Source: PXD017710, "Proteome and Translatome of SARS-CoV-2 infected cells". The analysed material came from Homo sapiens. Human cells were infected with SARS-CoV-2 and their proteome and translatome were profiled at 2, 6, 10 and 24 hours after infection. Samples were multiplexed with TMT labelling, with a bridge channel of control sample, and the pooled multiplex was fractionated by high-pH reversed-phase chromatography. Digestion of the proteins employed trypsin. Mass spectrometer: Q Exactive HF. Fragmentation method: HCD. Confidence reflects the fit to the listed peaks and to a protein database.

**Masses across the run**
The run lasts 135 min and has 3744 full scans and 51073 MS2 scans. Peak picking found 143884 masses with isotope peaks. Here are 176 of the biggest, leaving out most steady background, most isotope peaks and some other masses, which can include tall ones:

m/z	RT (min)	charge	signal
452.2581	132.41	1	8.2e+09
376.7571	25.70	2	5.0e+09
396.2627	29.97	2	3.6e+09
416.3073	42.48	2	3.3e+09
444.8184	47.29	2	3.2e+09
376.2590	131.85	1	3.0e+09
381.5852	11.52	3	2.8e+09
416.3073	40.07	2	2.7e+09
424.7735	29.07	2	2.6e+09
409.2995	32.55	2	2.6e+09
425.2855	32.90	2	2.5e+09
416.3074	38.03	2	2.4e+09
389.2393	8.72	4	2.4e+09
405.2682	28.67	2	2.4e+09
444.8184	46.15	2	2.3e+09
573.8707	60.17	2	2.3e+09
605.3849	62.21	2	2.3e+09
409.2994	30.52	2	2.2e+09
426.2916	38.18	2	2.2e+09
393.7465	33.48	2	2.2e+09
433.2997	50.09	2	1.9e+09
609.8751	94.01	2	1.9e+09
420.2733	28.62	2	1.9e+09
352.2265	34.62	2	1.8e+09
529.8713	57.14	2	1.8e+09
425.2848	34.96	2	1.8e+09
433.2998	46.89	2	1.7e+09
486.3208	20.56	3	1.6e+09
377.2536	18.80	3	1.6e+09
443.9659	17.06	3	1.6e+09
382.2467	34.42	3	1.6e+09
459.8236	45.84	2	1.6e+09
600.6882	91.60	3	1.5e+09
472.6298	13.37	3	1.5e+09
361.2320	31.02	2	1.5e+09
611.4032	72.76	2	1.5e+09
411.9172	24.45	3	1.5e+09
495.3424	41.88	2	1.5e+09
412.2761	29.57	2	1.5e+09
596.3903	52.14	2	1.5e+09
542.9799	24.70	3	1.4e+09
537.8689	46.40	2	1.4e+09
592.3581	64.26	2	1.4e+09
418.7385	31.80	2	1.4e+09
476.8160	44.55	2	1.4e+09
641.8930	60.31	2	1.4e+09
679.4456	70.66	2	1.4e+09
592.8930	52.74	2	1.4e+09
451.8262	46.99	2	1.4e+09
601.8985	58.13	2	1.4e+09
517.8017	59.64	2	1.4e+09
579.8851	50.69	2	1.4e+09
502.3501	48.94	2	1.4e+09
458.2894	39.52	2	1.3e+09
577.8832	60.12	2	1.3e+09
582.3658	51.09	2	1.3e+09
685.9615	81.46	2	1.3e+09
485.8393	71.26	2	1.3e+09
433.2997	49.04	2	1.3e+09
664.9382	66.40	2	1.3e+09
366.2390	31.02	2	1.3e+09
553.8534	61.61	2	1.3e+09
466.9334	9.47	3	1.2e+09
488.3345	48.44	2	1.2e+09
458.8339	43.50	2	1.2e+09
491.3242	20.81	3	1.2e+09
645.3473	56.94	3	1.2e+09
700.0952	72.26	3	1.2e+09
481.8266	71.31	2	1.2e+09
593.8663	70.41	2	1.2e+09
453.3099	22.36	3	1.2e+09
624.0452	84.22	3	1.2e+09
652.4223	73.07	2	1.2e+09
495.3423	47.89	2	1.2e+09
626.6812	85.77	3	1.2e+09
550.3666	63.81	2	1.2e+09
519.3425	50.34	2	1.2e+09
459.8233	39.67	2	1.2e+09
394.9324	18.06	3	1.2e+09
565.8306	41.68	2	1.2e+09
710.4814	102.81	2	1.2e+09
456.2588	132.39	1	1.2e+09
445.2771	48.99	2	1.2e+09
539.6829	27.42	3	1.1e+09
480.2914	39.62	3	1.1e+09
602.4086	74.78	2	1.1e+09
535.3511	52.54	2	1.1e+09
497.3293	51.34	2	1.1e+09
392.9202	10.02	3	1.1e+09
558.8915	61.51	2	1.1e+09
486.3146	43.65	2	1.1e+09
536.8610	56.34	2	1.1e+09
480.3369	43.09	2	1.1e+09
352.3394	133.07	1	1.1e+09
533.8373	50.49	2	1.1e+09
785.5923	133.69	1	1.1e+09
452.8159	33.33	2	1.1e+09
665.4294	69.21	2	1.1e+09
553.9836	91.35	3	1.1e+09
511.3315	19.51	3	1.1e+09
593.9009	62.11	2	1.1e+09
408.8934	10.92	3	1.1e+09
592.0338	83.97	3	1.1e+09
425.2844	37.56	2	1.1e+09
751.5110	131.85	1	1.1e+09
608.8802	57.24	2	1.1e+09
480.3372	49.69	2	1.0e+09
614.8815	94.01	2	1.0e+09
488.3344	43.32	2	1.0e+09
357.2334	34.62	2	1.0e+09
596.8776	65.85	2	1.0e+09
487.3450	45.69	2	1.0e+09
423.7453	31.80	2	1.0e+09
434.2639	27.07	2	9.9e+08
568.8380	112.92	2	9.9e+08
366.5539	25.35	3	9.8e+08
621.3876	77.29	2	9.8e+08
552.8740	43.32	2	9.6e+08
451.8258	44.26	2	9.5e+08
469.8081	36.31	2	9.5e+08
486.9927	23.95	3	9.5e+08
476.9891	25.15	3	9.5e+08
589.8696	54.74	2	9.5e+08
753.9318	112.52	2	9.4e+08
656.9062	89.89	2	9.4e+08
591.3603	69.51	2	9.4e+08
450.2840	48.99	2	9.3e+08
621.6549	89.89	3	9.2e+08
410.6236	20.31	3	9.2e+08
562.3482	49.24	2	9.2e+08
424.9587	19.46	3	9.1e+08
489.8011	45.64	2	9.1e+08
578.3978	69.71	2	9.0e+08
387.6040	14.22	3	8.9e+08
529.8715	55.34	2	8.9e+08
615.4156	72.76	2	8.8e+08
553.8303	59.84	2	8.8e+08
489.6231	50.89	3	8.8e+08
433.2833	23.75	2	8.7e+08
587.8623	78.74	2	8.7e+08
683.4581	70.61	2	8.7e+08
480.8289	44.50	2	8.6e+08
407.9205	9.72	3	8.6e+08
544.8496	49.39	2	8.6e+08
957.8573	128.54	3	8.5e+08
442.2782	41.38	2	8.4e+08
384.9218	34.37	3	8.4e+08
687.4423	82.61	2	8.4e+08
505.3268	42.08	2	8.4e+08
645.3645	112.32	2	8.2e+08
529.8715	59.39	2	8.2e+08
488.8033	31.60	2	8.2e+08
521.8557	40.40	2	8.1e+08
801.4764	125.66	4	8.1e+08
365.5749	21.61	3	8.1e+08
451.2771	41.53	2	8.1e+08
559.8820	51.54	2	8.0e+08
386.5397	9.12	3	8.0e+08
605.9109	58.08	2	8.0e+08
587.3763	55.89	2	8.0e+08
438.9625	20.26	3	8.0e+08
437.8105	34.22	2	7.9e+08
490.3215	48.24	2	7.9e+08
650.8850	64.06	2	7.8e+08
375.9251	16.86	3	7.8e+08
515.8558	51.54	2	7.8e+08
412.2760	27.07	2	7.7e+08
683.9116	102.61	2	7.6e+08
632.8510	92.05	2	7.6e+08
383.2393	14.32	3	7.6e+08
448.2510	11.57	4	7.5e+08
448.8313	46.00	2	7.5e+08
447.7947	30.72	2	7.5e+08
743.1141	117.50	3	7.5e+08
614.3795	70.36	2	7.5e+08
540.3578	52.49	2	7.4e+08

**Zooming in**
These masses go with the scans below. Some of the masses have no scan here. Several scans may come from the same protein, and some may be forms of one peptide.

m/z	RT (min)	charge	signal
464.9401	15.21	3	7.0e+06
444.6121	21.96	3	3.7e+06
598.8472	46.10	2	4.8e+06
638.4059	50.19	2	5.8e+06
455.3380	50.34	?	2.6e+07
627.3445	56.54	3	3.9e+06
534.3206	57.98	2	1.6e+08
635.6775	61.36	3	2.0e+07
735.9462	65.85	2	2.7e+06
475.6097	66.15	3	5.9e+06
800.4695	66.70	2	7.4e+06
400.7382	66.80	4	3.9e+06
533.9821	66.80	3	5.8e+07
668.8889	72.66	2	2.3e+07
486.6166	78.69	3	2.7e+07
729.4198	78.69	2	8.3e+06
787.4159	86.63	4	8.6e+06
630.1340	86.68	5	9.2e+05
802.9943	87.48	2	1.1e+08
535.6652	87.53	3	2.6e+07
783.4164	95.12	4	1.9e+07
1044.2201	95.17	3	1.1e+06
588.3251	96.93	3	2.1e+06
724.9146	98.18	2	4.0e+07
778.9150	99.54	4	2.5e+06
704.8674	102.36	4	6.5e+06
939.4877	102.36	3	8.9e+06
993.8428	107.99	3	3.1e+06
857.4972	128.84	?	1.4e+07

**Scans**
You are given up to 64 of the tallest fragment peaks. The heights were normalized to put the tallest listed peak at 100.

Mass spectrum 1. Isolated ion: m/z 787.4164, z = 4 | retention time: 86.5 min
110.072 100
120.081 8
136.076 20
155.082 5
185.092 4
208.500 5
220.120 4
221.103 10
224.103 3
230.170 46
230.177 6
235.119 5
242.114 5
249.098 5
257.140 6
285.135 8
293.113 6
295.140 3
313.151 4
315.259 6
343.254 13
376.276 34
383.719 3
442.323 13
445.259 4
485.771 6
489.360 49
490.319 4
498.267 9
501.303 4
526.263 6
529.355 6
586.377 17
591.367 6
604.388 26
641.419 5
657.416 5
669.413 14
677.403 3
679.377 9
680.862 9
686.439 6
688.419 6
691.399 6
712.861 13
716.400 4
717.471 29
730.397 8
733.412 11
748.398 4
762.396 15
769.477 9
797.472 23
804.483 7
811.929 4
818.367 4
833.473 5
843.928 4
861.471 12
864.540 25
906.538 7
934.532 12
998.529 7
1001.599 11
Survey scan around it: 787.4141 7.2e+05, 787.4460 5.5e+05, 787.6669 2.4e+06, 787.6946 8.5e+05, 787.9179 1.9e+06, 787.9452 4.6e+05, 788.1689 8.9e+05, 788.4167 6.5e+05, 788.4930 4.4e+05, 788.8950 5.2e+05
Best candidate: (tmt)-LVSGM(ox)QHPGSAGGVYETTQHFIDIK(tmt) (secure, 99%)
Fragment matches:
Imm-H: 110.07
y2: 489.36
cleaved tag: 230.17
y1: 376.28
y4: 717.47
y3: 604.39
y5: 864.54
b6-CH4SO: 797.47
Imm-Y: 136.08
b4: 586.38
b14^2: 762.40
b5-CH4SO: 669.41
b13^2: 712.86
b1: 343.25
b2: 442.32
b7-CH4SO: 934.53
b6: 861.47
b5: 733.41
y6: 1001.60
Imm-F: 120.08
internal-HF: 285.14
b7: 998.53
internal-HF-CO: 257.14
internal-YE: 293.11
b3: 529.36
a1: 315.26
internal-PGS: 242.11
a6: 833.47
internal-HP: 235.12
internal-PG: 155.08
internal-PGSA: 313.15
b15^2: 843.93
y6^2: 501.30
internal-PGS-H2O: 224.10

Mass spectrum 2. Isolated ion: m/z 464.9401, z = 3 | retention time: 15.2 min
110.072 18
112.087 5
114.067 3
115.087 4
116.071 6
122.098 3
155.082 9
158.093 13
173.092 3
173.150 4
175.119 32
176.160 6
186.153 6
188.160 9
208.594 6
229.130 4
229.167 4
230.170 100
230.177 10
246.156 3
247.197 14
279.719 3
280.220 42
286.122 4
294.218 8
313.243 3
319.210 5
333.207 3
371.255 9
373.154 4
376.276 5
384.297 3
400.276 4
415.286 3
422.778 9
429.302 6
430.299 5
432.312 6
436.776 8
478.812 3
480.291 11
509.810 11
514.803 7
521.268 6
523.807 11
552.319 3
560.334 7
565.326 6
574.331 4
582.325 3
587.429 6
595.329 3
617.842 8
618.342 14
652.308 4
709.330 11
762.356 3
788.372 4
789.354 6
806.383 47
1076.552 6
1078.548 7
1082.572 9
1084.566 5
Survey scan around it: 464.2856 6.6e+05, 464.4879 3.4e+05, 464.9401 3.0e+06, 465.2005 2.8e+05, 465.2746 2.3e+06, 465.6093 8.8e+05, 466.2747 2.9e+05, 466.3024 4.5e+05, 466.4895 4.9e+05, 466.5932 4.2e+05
Best candidate: (tmt)-K(tmt)PGMSSTAR (secure, 99%)
Fragment matches:
cleaved tag: 230.17
y8: 806.38
y1: 175.12
y1-NH3: 158.09
b5^2: 480.29
b6^2: 523.81
y7: 709.33
b3^2: 371.26
b4^2: 436.78
b1^2: 294.22
b6-H2O^2: 514.80
y5: 521.27
b7-H2O^2: 565.33
y8-NH3: 789.35
b1: 587.43
Imm-R-NH3: 112.09
internal-PGM: 286.12
y6: 652.31
b7^2: 574.33
y2-NH3: 229.13
internal-PGMS: 373.15
y8-H2O: 788.37
y2: 246.16

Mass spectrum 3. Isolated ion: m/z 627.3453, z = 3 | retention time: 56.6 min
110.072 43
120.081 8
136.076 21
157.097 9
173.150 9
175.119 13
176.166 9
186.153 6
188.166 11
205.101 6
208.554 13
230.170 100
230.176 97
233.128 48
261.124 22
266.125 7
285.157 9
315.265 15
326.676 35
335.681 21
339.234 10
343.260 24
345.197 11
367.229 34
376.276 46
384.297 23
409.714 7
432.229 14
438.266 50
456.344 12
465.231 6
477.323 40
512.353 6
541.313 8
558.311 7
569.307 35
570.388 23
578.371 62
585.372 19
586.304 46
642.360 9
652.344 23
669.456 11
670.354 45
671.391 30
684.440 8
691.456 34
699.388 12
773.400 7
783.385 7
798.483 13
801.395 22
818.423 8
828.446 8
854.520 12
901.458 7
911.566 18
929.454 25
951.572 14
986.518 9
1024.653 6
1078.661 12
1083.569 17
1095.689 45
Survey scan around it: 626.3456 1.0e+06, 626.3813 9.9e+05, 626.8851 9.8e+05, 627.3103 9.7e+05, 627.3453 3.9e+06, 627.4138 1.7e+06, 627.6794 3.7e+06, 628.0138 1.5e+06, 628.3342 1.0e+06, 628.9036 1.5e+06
Best candidate: (tmt)-HAMTMQPYLTTK(tmt) (secure, 99%)
Fragment matches:
cleaved tag: 230.17
y3: 578.37
b2: 438.27
internal-PY-CO: 233.13
y1: 376.28
b4: 670.35
Imm-H: 110.07
y2: 477.32
b4-H2O^2: 326.68
b3: 569.31
b1: 367.23
y4: 691.46
b6: 929.45
b4-H2O: 652.34
b5: 801.40
internal-PY: 261.12
b4^2: 335.68
Imm-Y: 136.08
y6: 951.57
y5: 854.52
a1: 339.23
b3^2: 285.16
a4: 642.36
a3: 541.31
b5-H2O: 783.39
a5: 773.40
a6: 901.46
b6^2: 465.23

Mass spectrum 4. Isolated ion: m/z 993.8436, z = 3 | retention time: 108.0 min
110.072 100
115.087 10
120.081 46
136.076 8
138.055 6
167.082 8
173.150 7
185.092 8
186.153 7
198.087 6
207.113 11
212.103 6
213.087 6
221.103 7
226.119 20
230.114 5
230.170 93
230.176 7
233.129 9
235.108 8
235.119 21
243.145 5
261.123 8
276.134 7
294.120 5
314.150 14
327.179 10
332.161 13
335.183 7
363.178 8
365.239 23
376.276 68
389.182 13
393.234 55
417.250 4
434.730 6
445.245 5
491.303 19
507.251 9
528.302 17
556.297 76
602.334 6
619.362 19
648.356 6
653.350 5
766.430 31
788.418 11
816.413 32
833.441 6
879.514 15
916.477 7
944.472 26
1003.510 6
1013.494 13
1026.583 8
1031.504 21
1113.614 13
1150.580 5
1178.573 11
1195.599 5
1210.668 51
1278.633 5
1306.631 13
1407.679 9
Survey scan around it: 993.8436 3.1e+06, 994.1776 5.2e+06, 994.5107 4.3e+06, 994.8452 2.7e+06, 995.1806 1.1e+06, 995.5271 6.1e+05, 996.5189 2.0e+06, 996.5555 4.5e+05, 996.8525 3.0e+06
Best candidate: (tmt)-YYPYQSFQTPQHPSFLFQDK(tmt) (secure, 99%)
Fragment matches:
Imm-H: 110.07
cleaved tag: 230.17
b2: 556.30
y1: 376.28
b1: 393.23
y8: 1210.67
Imm-F: 120.08
b4: 816.41
y4: 766.43
b5: 944.47
a1: 365.24
b6: 1031.50
internal-HP: 235.12
internal-PQ: 226.12
y3: 619.36
y2: 491.30
a2: 528.30
y5: 879.51
internal-PSF-H2O: 314.15
internal-PYQ: 389.18
internal-PSF: 332.16
b8: 1306.63
y7: 1113.61
b6-H2O: 1013.49
b7: 1178.57
internal-SF-CO: 207.11
a4: 788.42
internal-YP-CO: 233.13
b9: 1407.68
internal-PS: 185.09
Imm-Y: 136.08
internal-SF: 235.11
internal-PQH: 363.18
internal-PS-H2O: 167.08
internal-YP: 261.12
y6: 1026.58
internal-FQ: 276.13
a5: 916.48
a6: 1003.51
y3-NH3: 602.33
internal-QT-H2O: 212.10
internal-PSFL: 445.25
a7: 1150.58
b3: 653.35
a8: 1278.63
internal-QT: 230.11

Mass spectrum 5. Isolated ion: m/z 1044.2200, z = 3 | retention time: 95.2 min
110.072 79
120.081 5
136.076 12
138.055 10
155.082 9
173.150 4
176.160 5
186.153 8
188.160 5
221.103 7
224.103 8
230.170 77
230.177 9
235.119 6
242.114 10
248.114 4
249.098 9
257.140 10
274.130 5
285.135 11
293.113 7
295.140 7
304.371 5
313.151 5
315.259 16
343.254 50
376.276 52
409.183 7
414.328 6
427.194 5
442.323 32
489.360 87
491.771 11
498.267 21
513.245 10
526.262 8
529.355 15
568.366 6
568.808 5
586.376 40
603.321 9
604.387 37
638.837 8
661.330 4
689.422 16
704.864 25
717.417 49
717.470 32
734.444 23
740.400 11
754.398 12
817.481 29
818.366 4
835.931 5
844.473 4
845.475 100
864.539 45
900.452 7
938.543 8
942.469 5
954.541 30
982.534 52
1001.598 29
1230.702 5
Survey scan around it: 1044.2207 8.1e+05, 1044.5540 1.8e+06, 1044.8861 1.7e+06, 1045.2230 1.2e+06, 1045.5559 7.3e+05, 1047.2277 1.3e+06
Against scan 1, the neutral mass is about 16.00 Da lighter. Recurring here: scan 1's b3, b4, y1, y2, y3, y4, y5 and y6. Moved by the same mass, divided by the ion's charge: scan 1's b5 to 717.42, b6 to 845.48, b7 to 982.53, b13^2 to 704.86, b14^2 to 754.40.
Best candidate: (tmt)-LVSGMQHPGSAGGVYETTQHFIDIK(tmt) (secure, 99%)
Fragment matches:
b6: 845.48
y2: 489.36
Imm-H: 110.07
cleaved tag: 230.17
b7: 982.53
y1: 376.28
b1: 343.25
b5: 717.42
y5: 864.54
b4: 586.38
y3: 604.39
y4: 717.47
b2: 442.32
a7: 954.54
y6: 1001.60
a6: 817.48
b13^2: 704.86
a5: 689.42
a1: 315.26
b3: 529.36
Imm-Y: 136.08
b14^2: 754.40
internal-HF: 285.14
b7^2: 491.77
internal-HFID: 513.25
internal-HF-CO: 257.14
internal-PGS: 242.11
internal-PG: 155.08
b10-H2O^2: 603.32
internal-PGS-H2O: 224.10
b11-H2O^2: 638.84
b16^2: 900.45
internal-YE: 293.11
a2: 414.33
b4-H2O: 568.37
internal-HP: 235.12
b9^2: 568.81
internal-PGSAGG: 427.19
b17-NH3^2: 942.47
b15^2: 835.93
internal-PGSA: 313.15
y8: 1230.70
Imm-F: 120.08

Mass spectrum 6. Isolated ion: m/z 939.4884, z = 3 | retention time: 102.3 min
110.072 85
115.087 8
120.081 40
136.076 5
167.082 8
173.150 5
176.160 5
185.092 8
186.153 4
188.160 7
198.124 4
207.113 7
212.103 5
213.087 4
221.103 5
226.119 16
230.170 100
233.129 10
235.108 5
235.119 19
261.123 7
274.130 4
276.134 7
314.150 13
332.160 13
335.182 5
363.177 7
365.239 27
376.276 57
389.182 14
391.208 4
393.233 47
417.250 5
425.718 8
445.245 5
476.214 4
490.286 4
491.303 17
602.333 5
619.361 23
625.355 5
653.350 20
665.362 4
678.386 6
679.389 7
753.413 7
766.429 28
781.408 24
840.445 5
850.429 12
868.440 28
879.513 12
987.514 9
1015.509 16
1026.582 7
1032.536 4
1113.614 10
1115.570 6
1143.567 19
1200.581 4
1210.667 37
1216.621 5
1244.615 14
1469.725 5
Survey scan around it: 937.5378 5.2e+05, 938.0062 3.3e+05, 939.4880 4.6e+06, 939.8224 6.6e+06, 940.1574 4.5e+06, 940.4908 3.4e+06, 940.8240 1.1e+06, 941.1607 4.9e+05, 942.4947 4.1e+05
Compared with scan 4, this peptide measures about 163.07 Da lighter. Recurring here: scan 4's y1, y2, y3, y4, y5, y6, y7 and y8. Shifted by that mass: scan 4's b3 to 490.29 (b2 here), b4 to 653.35 (b3 here), b5 to 781.41 (b4 here), b6 to 868.44 (b5 here), b7 to 1015.51 (b6 here).
Best candidate: (tmt)-YPYQSFQTPQHPSFLFQDK(tmt) (secure, 99%)
Fragment matches:
cleaved tag: 230.17
Imm-H: 110.07
y1: 376.28
b1: 393.23
Imm-F: 120.08
y8: 1210.67
y4: 766.43
b5: 868.44
a1: 365.24
b4: 781.41
y3: 619.36
b3: 653.35
b7: 1143.57
internal-HP: 235.12
y2: 491.30
b6: 1015.51
internal-PQ: 226.12
b8: 1244.62
internal-PYQ: 389.18
internal-PSF: 332.16
internal-PSF-H2O: 314.15
y5: 879.51
b5-H2O: 850.43
y7: 1113.61
internal-PY-CO: 233.13
a6: 987.51
internal-PS: 185.09
internal-PS-H2O: 167.08
y6: 1026.58
internal-SF-CO: 207.11
internal-FQ: 276.13
internal-PQH: 363.18
internal-PY: 261.12
a4: 753.41
a7: 1115.57
internal-SF: 235.11
a5: 840.45
a3: 625.36
Imm-Y: 136.08
internal-PSFL: 445.25
a8: 1216.62
b10: 1469.73
y3-NH3: 602.33
internal-PYQS: 476.21
b2: 490.29
internal-PQ-CO: 198.12
y9-H2O^2: 665.36

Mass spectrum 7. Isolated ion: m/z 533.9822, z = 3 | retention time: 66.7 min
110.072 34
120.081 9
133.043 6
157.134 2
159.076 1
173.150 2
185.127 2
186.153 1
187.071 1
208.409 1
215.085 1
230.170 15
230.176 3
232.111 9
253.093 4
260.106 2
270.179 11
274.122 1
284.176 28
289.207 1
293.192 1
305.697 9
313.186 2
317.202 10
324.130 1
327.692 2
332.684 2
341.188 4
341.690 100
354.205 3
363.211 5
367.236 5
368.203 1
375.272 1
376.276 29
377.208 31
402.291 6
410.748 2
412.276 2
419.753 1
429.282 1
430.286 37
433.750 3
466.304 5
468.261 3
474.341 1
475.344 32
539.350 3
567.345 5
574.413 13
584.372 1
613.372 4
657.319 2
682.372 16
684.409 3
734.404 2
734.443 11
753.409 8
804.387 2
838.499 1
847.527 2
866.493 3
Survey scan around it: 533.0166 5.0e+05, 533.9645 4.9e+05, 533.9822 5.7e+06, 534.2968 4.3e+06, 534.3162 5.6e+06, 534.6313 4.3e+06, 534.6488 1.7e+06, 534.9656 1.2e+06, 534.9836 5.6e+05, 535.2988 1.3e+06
Best candidate: (tmt)-SLHDALC(cam)VVK(tmt) (secure, 99%)
Fragment matches:
b4^2: 341.69
b2: 430.29
Imm-H: 110.07
y2: 475.34
b5^2: 377.21
y1: 376.28
b3^2: 284.18
b4: 682.37
cleaved tag: 230.17
y3: 574.41
y4: 734.44
b1: 317.20
internal-C(cam)V-CO: 232.11
b5: 753.41
Imm-C(cam): 133.04
a2: 402.29
b3: 567.35
internal-HD: 253.09
b6^2: 433.75
a3: 539.35
b6: 866.49
internal-C(cam)V: 260.11
y5: 847.53
b2-H2O: 412.28
internal-AL: 185.13
internal-AL-CO: 157.13
b4-H2O^2: 332.68
internal-LC(cam): 274.12
a6: 838.50
internal-DA: 187.07
internal-DA-CO: 159.08
a1: 289.21
internal-HDA: 324.13
b5-H2O^2: 368.20

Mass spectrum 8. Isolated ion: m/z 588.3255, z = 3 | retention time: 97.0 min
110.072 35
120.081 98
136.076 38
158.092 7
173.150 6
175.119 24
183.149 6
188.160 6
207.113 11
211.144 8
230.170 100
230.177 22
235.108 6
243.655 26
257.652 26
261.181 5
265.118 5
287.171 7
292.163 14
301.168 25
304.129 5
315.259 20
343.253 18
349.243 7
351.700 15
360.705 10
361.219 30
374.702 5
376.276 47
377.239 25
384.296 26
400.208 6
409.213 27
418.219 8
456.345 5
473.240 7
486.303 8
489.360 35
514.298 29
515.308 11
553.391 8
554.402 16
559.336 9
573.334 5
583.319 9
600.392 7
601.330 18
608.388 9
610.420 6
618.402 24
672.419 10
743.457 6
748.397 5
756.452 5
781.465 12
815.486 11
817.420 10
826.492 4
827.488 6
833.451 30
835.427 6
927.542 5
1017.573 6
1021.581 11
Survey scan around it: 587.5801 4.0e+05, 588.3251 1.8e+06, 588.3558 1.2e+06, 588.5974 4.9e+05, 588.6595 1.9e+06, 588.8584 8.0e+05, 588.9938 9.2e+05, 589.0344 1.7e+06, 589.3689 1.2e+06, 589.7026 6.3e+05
Best candidate: (tmt)-FHSFSFYELK(tmt) (secure, 99%)
Fragment matches:
cleaved tag: 230.17
Imm-F: 120.08
y1: 376.28
Imm-Y: 136.08
Imm-H: 110.07
y2: 489.36
b2: 514.30
b5-H2O^2: 409.21
b2^2: 257.65
b1: 377.24
b3^2: 301.17
y3: 618.40
b3: 601.33
b3-H2O^2: 292.16
y4: 781.47
internal-SF-CO: 207.11
b5-H2O: 817.42
b3-H2O: 583.32
a2: 486.30
b5^2: 418.22
a1: 349.24
y3-H2O: 600.39
internal-SF: 235.11
b5: 835.43
a3: 573.33
b4: 748.40
b4^2: 374.70

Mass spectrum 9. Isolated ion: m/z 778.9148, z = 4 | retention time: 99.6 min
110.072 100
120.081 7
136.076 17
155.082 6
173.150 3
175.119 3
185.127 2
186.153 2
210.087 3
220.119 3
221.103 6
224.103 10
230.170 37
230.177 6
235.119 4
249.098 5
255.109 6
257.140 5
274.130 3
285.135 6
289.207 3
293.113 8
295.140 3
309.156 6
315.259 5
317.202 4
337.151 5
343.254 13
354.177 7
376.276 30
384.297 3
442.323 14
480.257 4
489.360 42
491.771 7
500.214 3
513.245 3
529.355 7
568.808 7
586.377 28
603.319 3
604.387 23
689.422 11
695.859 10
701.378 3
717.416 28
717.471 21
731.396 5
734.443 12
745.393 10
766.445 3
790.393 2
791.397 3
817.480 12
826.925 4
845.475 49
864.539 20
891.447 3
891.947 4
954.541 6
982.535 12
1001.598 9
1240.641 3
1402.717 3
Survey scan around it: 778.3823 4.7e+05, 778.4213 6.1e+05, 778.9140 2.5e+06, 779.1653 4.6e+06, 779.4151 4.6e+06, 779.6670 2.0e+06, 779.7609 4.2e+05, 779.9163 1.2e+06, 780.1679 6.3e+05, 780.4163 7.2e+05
Compared with scan 5, this peptide measures about 18.01 Da lighter. Shared peaks include scan 5's b7^2, b9^2, y1, y2, y3, y4, y5 and y6. Moved by the same mass, divided by the ion's charge: that scan's b13^2 to 695.86, b14^2 to 745.39, b15^2 to 826.93, b16^2 to 891.45.
Best candidate: (tmt)-LVSGMQHPGS(-h2o)AGGVYETTQHFIDIK(tmt) (probable, 90%)
Fragment matches:
Imm-H: 110.07
b6: 845.48
y2: 489.36
cleaved tag: 230.17
y1: 376.28
b5: 717.42
b4: 586.38
y3: 604.39
y4: 717.47
y5: 864.54
Imm-Y: 136.08
b2: 442.32
b1: 343.25
a6: 817.48
b7: 982.54
a5: 689.42
b14^2: 745.39
internal-PGS(-h2o): 224.10
b13^2: 695.86
y6: 1001.60
internal-YE: 293.11
b7^2: 491.77
b9^2: 568.81
b3: 529.36
Imm-F: 120.08
internal-GS(-h2o)AG: 255.11
a7: 954.54
internal-HF: 285.14
internal-PG: 155.08
internal-HF-CO: 257.14
a1: 315.26
internal-HP: 235.12
b16^2 13C: 891.95
b15^2: 826.93
internal-PGS(-h2o)A: 295.14
b10^2: 603.32
internal-HFID: 513.25
b16^2: 891.45

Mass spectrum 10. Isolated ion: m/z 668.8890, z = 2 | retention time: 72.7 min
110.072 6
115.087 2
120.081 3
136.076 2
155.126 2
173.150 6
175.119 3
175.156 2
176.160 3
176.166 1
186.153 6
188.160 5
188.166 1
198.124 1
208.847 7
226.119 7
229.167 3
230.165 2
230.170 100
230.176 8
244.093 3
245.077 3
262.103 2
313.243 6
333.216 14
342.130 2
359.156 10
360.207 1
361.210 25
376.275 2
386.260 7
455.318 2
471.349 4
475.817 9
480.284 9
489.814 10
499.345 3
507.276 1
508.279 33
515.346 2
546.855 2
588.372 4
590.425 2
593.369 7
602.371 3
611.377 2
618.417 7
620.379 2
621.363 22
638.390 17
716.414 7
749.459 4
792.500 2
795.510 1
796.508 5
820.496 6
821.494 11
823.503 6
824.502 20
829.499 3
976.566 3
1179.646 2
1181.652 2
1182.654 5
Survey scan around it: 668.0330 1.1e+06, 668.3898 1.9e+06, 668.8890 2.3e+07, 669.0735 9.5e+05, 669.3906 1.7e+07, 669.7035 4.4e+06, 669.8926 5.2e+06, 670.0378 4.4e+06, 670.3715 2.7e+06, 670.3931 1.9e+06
Best candidate: (tmt)-MFLK(tmt)PQD (secure, 99%)
Fragment matches:
cleaved tag: 230.17
b2: 508.28
b1: 361.21
b3: 621.36
a1: 333.22
y3: 359.16
b4^2: 489.81
a2: 480.28
y4: 716.41
a3: 593.37
internal-FLK(tmt): 618.42
y6: 976.57
y2-H2O: 244.09
y5: 829.50
b6^2: 602.37
Imm-F: 120.08
y2-NH3: 245.08
y3-NH3: 342.13
y2: 262.10

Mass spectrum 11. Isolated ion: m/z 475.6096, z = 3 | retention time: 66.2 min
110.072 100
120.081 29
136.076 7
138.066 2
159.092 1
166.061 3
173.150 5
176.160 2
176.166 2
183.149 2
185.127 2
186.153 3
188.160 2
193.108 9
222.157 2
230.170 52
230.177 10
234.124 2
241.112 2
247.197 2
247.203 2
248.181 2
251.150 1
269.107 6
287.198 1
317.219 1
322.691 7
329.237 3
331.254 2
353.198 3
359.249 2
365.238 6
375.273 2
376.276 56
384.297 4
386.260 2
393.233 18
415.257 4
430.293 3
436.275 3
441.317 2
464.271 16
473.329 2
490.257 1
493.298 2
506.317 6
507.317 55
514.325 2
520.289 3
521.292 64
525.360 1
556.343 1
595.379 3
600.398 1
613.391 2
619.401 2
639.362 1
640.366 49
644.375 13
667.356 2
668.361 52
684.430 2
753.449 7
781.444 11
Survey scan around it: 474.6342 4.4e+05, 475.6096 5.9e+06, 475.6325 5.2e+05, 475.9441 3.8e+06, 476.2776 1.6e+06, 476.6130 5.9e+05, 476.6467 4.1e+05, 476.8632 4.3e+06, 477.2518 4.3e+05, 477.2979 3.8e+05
Best candidate: (tmt)-YAGFIHMK(tmt) (secure, 99%)
Fragment matches:
Imm-H: 110.07
b3: 521.29
y1: 376.28
y2: 507.32
b4: 668.36
cleaved tag: 230.17
a4: 640.37
Imm-F: 120.08
b1: 393.23
b2: 464.27
y3: 644.38
b5: 781.44
a5: 753.45
Imm-Y: 136.08
y3^2: 322.69
a1: 365.24
internal-HM: 269.11
a2: 436.28
a3: 493.30
internal-HM-CO: 241.11
y1-NH3: 359.25
internal-IH: 251.15

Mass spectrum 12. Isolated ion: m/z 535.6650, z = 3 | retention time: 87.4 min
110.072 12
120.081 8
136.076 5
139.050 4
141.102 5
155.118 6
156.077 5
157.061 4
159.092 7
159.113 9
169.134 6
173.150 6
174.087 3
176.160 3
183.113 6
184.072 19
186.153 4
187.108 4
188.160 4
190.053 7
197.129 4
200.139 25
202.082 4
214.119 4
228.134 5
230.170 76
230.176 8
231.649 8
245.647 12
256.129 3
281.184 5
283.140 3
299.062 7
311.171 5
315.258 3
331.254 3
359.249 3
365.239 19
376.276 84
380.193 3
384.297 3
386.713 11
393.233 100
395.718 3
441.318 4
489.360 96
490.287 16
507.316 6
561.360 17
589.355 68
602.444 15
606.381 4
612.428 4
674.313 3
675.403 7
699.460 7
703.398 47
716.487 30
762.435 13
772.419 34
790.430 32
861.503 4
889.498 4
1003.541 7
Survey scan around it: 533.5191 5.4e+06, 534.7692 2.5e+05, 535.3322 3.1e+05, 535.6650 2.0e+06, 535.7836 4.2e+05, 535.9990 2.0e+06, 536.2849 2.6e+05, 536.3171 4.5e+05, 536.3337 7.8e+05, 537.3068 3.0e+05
Best candidate: (tmt)-YPVNSVNILK(tmt) (secure, 99%)
Fragment matches:
b1: 393.23
y2: 489.36
y1: 376.28
cleaved tag: 230.17
b3: 589.36
b4: 703.40
b5-H2O: 772.42
b5: 790.43
y4: 716.49
internal-NI-CO: 200.14
internal-NS-H2O: 184.07
a1: 365.24
a3: 561.36
b2: 490.29
y3: 602.44
a5: 762.44
internal-SV-CO: 159.11
b7: 1003.54
y4-NH3: 699.46
a4: 675.40
internal-PV-CO: 169.13
internal-PVN: 311.17
internal-NI: 228.13
Imm-Y: 136.08
a6: 861.50
internal-VN: 214.12
b6: 889.50
internal-NS: 202.08
internal-PV: 197.13
internal-SV: 187.11
internal-NS-CO: 174.09
y1-NH3: 359.25

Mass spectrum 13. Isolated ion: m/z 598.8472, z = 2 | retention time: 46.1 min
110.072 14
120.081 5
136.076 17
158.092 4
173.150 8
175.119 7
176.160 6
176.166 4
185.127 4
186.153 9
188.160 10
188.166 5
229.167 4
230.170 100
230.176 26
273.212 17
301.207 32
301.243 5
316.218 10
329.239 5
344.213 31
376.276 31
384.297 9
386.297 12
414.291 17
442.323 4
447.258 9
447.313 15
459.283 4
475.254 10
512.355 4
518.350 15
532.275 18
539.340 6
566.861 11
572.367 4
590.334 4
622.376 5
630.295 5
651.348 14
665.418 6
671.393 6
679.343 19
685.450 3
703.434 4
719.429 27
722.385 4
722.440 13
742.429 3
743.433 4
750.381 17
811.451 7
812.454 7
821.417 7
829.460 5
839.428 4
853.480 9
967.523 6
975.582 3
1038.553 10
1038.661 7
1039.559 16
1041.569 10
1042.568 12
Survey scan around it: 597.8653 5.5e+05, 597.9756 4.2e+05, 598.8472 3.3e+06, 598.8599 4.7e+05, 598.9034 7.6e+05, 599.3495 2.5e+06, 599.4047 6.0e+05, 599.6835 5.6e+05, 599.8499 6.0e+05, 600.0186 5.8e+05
Best candidate: (tmt)-NMGFAAK(tmt) (secure, 99%)
Fragment matches:
cleaved tag: 230.17
y1: 376.28
b1: 344.21
b4: 679.34
b3: 532.28
b5: 750.38
y3: 518.35
y2: 447.31
a4: 651.35
y5: 722.44
b2: 475.25
a1: 316.22
y6: 853.48
a2: 447.26
b6: 821.42
y4: 665.42
Imm-F: 120.08
a5: 722.39
p-NH3^2: 590.33

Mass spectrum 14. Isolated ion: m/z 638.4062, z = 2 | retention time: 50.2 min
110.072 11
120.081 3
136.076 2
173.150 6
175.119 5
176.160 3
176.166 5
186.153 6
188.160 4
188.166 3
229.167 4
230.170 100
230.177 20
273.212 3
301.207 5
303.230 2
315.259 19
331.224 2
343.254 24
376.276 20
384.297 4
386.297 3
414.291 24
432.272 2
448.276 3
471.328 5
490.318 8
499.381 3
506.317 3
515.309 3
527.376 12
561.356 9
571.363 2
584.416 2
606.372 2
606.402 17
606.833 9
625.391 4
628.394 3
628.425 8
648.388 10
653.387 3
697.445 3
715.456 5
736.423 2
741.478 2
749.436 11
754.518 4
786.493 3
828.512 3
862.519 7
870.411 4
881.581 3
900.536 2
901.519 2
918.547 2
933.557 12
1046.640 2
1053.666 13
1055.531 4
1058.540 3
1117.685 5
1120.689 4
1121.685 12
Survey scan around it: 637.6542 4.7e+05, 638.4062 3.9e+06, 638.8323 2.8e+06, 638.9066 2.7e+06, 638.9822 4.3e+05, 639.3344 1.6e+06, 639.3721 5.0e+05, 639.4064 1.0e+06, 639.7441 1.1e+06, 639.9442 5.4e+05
Best candidate: (tmt)-IALTSANK(tmt) (secure, 99%)
Fragment matches:
cleaved tag: 230.17
b1: 343.25
b2: 414.29
y1: 376.28
a1: 315.26
y7: 933.56
b3: 527.38
y5: 749.44
y4: 648.39
y3: 561.36
b4: 628.43
y2: 490.32
y6: 862.52
b5: 715.46
a2: 386.30
b6: 786.49
a3: 499.38
b5-H2O: 697.45
b7: 900.54

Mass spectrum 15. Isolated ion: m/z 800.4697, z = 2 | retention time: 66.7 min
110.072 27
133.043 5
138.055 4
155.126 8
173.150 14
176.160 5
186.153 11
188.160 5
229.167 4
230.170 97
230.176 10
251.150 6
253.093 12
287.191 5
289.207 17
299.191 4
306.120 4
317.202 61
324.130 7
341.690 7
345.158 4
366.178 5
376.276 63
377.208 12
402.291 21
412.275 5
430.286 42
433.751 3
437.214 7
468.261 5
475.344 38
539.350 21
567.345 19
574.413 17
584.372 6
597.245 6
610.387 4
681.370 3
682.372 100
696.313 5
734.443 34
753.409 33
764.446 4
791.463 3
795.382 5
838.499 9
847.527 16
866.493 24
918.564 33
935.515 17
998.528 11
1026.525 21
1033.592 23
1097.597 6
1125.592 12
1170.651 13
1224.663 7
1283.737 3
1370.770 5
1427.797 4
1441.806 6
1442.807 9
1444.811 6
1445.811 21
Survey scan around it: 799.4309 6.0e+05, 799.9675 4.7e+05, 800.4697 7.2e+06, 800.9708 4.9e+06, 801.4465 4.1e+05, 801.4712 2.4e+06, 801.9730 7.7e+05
The same neutral mass as scan 7, at another charge and at about the same time. Shared peaks include scan 7's b5^2, b6, b6^2, y1, y2, y3, y4 and y5.
Best candidate: (tmt)-SLHDALC(cam)VVK(tmt) (secure, 99%)
Fragment matches:
b4: 682.37
cleaved tag: 230.17
y1: 376.28
b1: 317.20
b2: 430.29
y2: 475.34
y4: 734.44
y6: 918.56
b5: 753.41
Imm-H: 110.07
b6: 866.49
y7: 1033.59
a3: 539.35
b7: 1026.53
a2: 402.29
b3: 567.35
y3: 574.41
a1: 289.21
y5: 847.53
y8: 1170.65
internal-HD: 253.09
b5^2: 377.21
b8: 1125.59
a7: 998.53
a6: 838.50
b9: 1224.66
internal-LHDA: 437.21
internal-HDA: 324.13
internal-LH: 251.15
a8: 1097.60
b2-H2O: 412.28
Imm-C(cam): 133.04
internal-LHD: 366.18
internal-ALC(cam): 345.16
p-H2O^2: 791.46
y9: 1283.74
b6^2: 433.75

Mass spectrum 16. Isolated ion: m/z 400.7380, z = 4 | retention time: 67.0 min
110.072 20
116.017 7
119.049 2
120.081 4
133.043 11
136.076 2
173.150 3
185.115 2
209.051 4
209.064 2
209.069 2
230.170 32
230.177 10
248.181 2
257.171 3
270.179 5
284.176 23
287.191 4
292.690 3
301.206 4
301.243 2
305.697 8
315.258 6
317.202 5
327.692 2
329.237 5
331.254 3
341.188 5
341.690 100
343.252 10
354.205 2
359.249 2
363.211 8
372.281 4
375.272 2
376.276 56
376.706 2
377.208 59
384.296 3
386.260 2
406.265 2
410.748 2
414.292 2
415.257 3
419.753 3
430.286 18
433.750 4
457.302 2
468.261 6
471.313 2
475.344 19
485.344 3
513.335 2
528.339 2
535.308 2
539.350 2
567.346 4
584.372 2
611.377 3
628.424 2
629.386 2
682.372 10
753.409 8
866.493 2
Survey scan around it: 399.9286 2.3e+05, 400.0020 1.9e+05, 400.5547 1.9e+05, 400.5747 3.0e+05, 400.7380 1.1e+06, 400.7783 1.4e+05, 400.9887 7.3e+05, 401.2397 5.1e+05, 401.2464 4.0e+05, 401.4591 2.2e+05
Same neutral mass as scan 7, in a different charge state and at about the same time. Recurring here: scan 7's b4, b4^2, b5, b5^2, b6, b6^2, y1 and y2.
Best candidate: (tmt)-SLHDALC(cam)VVK(tmt) (secure, 99%)
Fragment matches:
b4^2: 341.69
b5^2: 377.21
y1: 376.28
cleaved tag: 230.17
b3^2: 284.18
Imm-H: 110.07
y2: 475.34
b2: 430.29
Imm-C(cam): 133.04
b4: 682.37
b5: 753.41
b1: 317.20
b3: 567.35
b6^2: 433.75
b6: 866.49
y1-NH3: 359.25
a3: 539.35

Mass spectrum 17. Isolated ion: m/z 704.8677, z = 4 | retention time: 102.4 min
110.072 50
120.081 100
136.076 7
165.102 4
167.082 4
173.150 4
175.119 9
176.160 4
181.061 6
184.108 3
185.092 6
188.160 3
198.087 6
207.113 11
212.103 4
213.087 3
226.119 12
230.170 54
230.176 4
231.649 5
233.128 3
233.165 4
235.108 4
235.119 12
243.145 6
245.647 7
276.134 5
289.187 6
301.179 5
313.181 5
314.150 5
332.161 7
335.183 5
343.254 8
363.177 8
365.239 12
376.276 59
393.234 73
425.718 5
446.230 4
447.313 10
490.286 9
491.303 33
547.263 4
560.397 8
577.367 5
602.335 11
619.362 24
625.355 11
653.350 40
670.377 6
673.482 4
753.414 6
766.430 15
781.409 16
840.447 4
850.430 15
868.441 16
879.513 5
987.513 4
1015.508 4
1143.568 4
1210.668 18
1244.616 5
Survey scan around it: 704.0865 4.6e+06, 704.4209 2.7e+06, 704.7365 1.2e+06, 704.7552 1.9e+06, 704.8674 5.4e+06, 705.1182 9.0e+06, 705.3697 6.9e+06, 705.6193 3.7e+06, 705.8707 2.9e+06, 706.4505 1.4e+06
Same neutral mass as scan 6, at another charge and at about the same time. The peaks in common include that scan's b7, b8, y1, y2, y3, y4, y5 and y8.
Best candidate: (tmt)-YPYQSFQTPQHPSFLFQDK(tmt) (secure, 99%)
Fragment matches:
Imm-F: 120.08
b1: 393.23
y1: 376.28
cleaved tag: 230.17
Imm-H: 110.07
b3: 653.35
y2: 491.30
y3: 619.36
y8: 1210.67
b4: 781.41
b5: 868.44
y4: 766.43
b5-H2O: 850.43
internal-HP: 235.12
a1: 365.24
internal-PQ: 226.12
y3-NH3: 602.34
internal-SF-CO: 207.11
a3: 625.36
b2: 490.29
internal-PQH: 363.18
internal-PSF: 332.16
Imm-Y: 136.08
a4: 753.41
internal-PS: 185.09
internal-PSF-H2O: 314.15
y3-H2O^2: 301.18
b8: 1244.62
y5: 879.51
internal-FQ: 276.13
a5: 840.45
internal-SF: 235.11
b6: 1015.51
internal-PS-H2O: 167.08
internal-PQHPS: 547.26
a6: 987.51
b7: 1143.57

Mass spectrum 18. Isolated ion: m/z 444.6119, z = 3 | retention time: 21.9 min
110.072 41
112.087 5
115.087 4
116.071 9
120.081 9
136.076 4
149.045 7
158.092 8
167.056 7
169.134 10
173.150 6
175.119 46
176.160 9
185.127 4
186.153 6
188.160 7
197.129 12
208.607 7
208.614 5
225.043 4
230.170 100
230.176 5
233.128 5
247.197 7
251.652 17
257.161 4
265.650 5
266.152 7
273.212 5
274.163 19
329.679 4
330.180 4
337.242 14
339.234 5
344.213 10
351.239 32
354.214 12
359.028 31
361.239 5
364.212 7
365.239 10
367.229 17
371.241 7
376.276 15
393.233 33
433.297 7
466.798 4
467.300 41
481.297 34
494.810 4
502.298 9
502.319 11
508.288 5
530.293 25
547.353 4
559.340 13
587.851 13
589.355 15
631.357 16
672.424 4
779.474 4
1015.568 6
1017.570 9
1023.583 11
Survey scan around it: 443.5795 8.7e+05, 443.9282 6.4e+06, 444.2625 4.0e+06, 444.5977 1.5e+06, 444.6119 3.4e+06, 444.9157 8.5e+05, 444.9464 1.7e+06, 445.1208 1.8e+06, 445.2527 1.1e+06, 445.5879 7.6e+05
Best candidate: (tmt)-NK(tmt)PYPVR (probable, 95%)
Fragment matches:
cleaved tag: 230.17
y1: 175.12
b4^2: 481.30
b2^2: 351.24
y5: 631.36
y3-NH3: 354.21
b1: 344.21
y1-NH3: 158.09
y3: 371.24
Imm-R-NH3: 112.09
Imm-Y: 136.08
y6^2: 494.81
y2-NH3: 257.16

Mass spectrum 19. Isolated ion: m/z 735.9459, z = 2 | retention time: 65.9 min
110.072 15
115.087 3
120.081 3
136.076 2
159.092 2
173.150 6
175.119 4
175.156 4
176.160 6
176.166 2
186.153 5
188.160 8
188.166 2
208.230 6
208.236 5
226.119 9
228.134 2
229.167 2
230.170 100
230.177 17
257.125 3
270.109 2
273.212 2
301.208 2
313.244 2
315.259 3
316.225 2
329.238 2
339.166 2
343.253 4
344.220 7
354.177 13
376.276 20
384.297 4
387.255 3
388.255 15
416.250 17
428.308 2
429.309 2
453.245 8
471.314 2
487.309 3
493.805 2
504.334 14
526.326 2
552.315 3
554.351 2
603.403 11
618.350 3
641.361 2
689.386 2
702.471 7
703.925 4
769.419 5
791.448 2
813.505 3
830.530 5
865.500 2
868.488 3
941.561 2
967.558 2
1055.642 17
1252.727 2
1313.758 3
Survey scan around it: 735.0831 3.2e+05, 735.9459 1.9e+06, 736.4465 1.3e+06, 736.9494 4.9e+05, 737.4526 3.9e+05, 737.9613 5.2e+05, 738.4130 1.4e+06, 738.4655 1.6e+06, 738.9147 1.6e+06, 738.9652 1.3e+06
Best candidate: (tmt)-WPQQVVQK(tmt) (secure, 99%)
Fragment matches:
cleaved tag: 230.17
y1: 376.28
b1: 416.25
y7: 1055.64
a1: 388.26
y2: 504.33
internal-PQQ: 354.18
y3: 603.40
internal-PQQV: 453.25
y4: 702.47
b4: 769.42
y5: 830.53
y2-NH3: 487.31
internal-PQQVV: 552.32
b5: 868.49
y5-NH3: 813.51
b3: 641.36
b6: 967.56
y6-NH3: 941.56
Imm-W: 159.09

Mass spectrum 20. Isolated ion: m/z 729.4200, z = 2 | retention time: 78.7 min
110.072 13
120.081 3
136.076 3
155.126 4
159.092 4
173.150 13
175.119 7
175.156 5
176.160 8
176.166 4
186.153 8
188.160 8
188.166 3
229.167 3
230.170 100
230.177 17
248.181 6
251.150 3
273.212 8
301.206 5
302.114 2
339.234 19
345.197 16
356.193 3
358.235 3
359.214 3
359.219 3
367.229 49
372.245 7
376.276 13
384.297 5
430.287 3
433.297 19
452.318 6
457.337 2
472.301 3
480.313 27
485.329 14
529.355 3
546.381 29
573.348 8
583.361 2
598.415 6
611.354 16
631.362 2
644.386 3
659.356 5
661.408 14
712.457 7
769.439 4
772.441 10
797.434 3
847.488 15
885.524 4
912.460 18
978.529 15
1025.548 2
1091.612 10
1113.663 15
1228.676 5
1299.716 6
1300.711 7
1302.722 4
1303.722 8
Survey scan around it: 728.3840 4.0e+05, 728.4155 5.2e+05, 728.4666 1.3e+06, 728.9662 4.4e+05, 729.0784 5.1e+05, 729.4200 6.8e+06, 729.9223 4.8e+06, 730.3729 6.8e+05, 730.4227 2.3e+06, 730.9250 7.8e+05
Best candidate: (tmt)-HLMWDLGK(tmt) (secure, 99%)
Fragment matches:
cleaved tag: 230.17
b1: 367.23
y3: 546.38
b2: 480.31
a1: 339.23
y2: 433.30
b5: 912.46
b3: 611.35
y6: 978.53
y5: 847.49
y4: 661.41
Imm-H: 110.07
y1: 376.28
y7: 1091.61
a2: 452.32
a4: 769.44
Imm-W: 159.09
y3-NH3: 529.36
b4: 797.43
y4-NH3: 644.39
a3: 583.36
b6: 1025.55
internal-WD: 302.11

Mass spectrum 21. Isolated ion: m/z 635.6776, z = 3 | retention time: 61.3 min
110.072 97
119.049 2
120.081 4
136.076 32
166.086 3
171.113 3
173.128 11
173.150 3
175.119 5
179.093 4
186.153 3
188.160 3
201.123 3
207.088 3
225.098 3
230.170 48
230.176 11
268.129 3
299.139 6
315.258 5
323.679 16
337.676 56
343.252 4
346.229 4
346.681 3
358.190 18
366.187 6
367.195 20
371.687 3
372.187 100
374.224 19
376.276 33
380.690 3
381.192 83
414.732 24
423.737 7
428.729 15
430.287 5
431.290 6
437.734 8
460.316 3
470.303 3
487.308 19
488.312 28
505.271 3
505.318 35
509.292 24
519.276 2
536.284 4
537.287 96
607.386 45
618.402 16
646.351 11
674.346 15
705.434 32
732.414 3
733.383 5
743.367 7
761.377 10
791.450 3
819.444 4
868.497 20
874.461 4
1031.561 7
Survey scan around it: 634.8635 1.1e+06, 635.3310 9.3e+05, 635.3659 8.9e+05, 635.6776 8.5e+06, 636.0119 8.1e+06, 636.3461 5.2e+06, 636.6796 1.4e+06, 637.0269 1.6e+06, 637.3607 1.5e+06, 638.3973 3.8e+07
Best candidate: (tmt)-GSYHSLYYSIEK(tmt) (secure, 99%)
Fragment matches:
b5-H2O^2: 372.19
Imm-H: 110.07
b3: 537.29
b5^2: 381.19
b4^2: 337.68
cleaved tag: 230.17
y2: 505.32
y1: 376.28
Imm-Y: 136.08
y4: 705.43
a3: 509.29
y5: 868.50
b2: 374.22
y2-H2O: 487.31
y3: 618.40
b6-H2O^2: 428.73
b4: 674.35
a4: 646.35
internal-SL-CO: 173.13
b5: 761.38
b6^2: 437.73
y6: 1031.56
b5-H2O: 743.37
a5: 733.38
a2: 346.23
b6: 874.46
internal-SL: 201.12
internal-HS: 225.10
internal-HS-H2O: 207.09

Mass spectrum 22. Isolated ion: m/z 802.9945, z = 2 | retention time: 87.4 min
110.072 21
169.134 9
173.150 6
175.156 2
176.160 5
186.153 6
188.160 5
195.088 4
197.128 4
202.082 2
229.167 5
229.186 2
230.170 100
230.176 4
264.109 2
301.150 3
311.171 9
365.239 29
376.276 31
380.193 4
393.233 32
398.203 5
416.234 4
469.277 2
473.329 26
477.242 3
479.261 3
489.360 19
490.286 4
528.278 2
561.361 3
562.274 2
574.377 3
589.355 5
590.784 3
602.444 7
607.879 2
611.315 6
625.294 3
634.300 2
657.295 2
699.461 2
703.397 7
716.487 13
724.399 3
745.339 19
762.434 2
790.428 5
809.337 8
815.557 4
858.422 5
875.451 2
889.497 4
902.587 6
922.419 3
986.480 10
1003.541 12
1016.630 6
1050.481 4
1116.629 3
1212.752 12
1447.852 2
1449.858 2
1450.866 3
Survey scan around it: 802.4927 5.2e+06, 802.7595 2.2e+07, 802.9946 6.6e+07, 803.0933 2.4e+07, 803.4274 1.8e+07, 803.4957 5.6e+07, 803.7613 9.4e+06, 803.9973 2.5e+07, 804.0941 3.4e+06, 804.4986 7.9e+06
Same neutral mass as scan 12, in a different charge state and at about the same time. The peaks in common include scan 12's b4, b5, b6, b7, y1, y2, y3 and y4.
Best candidate: (tmt)-YPVNSVNILK(tmt) (secure, 99%)
Fragment matches:
cleaved tag: 230.17
b1: 393.23
y1: 376.28
a1: 365.24
y2: 489.36
y4: 716.49
y9: 1212.75
b7: 1003.54
internal-PVN: 311.17
y3: 602.44
b4: 703.40
internal-PVNSVN: 611.32
y7: 1016.63
y6: 902.59
b5: 790.43
b3: 589.36
internal-PVNS: 398.20
y5: 815.56
b2: 490.29
b6: 889.50
internal-VNS: 301.15
a3: 561.36
b8: 1116.63
y4-NH3: 699.46
a5: 762.43

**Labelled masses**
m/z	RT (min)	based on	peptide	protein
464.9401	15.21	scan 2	(tmt)-K(tmt)PGMSSTAR	CHMP4C
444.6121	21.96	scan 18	(tmt)-NK(tmt)PYPVR	LMAN1
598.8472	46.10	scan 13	(tmt)-NMGFAAK(tmt)	CHMP4C
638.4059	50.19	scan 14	(tmt)-IALTSANK(tmt)	NIPBL
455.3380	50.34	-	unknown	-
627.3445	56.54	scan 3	(tmt)-HAMTMQPYLTTK(tmt)	NIPBL
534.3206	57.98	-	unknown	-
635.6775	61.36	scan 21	(tmt)-GSYHSLYYSIEK(tmt)	HACD2
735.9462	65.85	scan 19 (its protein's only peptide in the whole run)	(tmt)-WPQQVVQK(tmt)	HMGA2 (rests on one peptide)
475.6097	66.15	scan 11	(tmt)-YAGFIHMK(tmt)	NIPBL
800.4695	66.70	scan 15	(tmt)-SLHDALC(cam)VVK(tmt)	TCP1
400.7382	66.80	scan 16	(tmt)-SLHDALC(cam)VVK(tmt)	TCP1
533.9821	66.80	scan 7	(tmt)-SLHDALC(cam)VVK(tmt)	TCP1
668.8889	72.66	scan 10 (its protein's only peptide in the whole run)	(tmt)-MFLK(tmt)PQD	MPHOSPH6 (rests on one peptide)
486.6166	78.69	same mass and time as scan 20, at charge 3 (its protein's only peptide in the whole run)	(tmt)-HLMWDLGK(tmt)	SDHC (rests on one peptide)
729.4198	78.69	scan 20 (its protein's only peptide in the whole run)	(tmt)-HLMWDLGK(tmt)	SDHC (rests on one peptide)
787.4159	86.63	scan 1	(tmt)-LVSGM(ox)QHPGSAGGVYETTQHFIDIK(tmt)	LMAN1
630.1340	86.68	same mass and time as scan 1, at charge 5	(tmt)-LVSGM(ox)QHPGSAGGVYETTQHFIDIK(tmt)	LMAN1
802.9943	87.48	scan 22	(tmt)-YPVNSVNILK(tmt)	TCP1
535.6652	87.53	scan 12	(tmt)-YPVNSVNILK(tmt)	TCP1
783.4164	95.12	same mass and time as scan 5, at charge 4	(tmt)-LVSGMQHPGSAGGVYETTQHFIDIK(tmt)	LMAN1
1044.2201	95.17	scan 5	(tmt)-LVSGMQHPGSAGGVYETTQHFIDIK(tmt)	LMAN1
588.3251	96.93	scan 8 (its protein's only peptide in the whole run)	(tmt)-FHSFSFYELK(tmt)	IRAK4 (rests on one peptide)
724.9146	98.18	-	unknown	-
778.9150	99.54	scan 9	(tmt)-LVSGMQHPGS(-h2o)AGGVYETTQHFIDIK(tmt)	LMAN1
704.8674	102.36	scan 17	(tmt)-YPYQSFQTPQHPSFLFQDK(tmt)	LGALS3BP
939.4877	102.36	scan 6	(tmt)-YPYQSFQTPQHPSFLFQDK(tmt)	LGALS3BP
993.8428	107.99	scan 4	(tmt)-YYPYQSFQTPQHPSFLFQDK(tmt)	LGALS3BP
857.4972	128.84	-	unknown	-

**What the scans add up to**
- Scans 1, 5, 9 and 18: 2 peptides of Protein ERGIC-53 (LMAN1, P49257). These scans cover residues 196-202 and 416-440 of its 510 residues.
- Scans 2 and 13: 2 peptides of Charged multivesicular body protein 4c (CHMP4C, Q96CF2). These scans cover residues 108-114 and 200-208 of its 233 residues.
- Scans 3, 11 and 14: 3 peptides of Nipped-B-like protein (NIPBL, Q6KC79). These scans cover residues 2023-2034, 2349-2356 and 2776-2783 of its 2804 residues.
- Scans 4, 6 and 17: 2 peptides of Galectin-3-binding protein (LGALS3BP, Q08380). These scans cover residues 455-474 of its 585 residues.
- Scans 7, 12, 15, 16 and 22: 2 peptides of T-complex protein 1 subunit alpha (TCP1, P17987). These scans cover residues 190-199 and 391-400 of its 556 residues.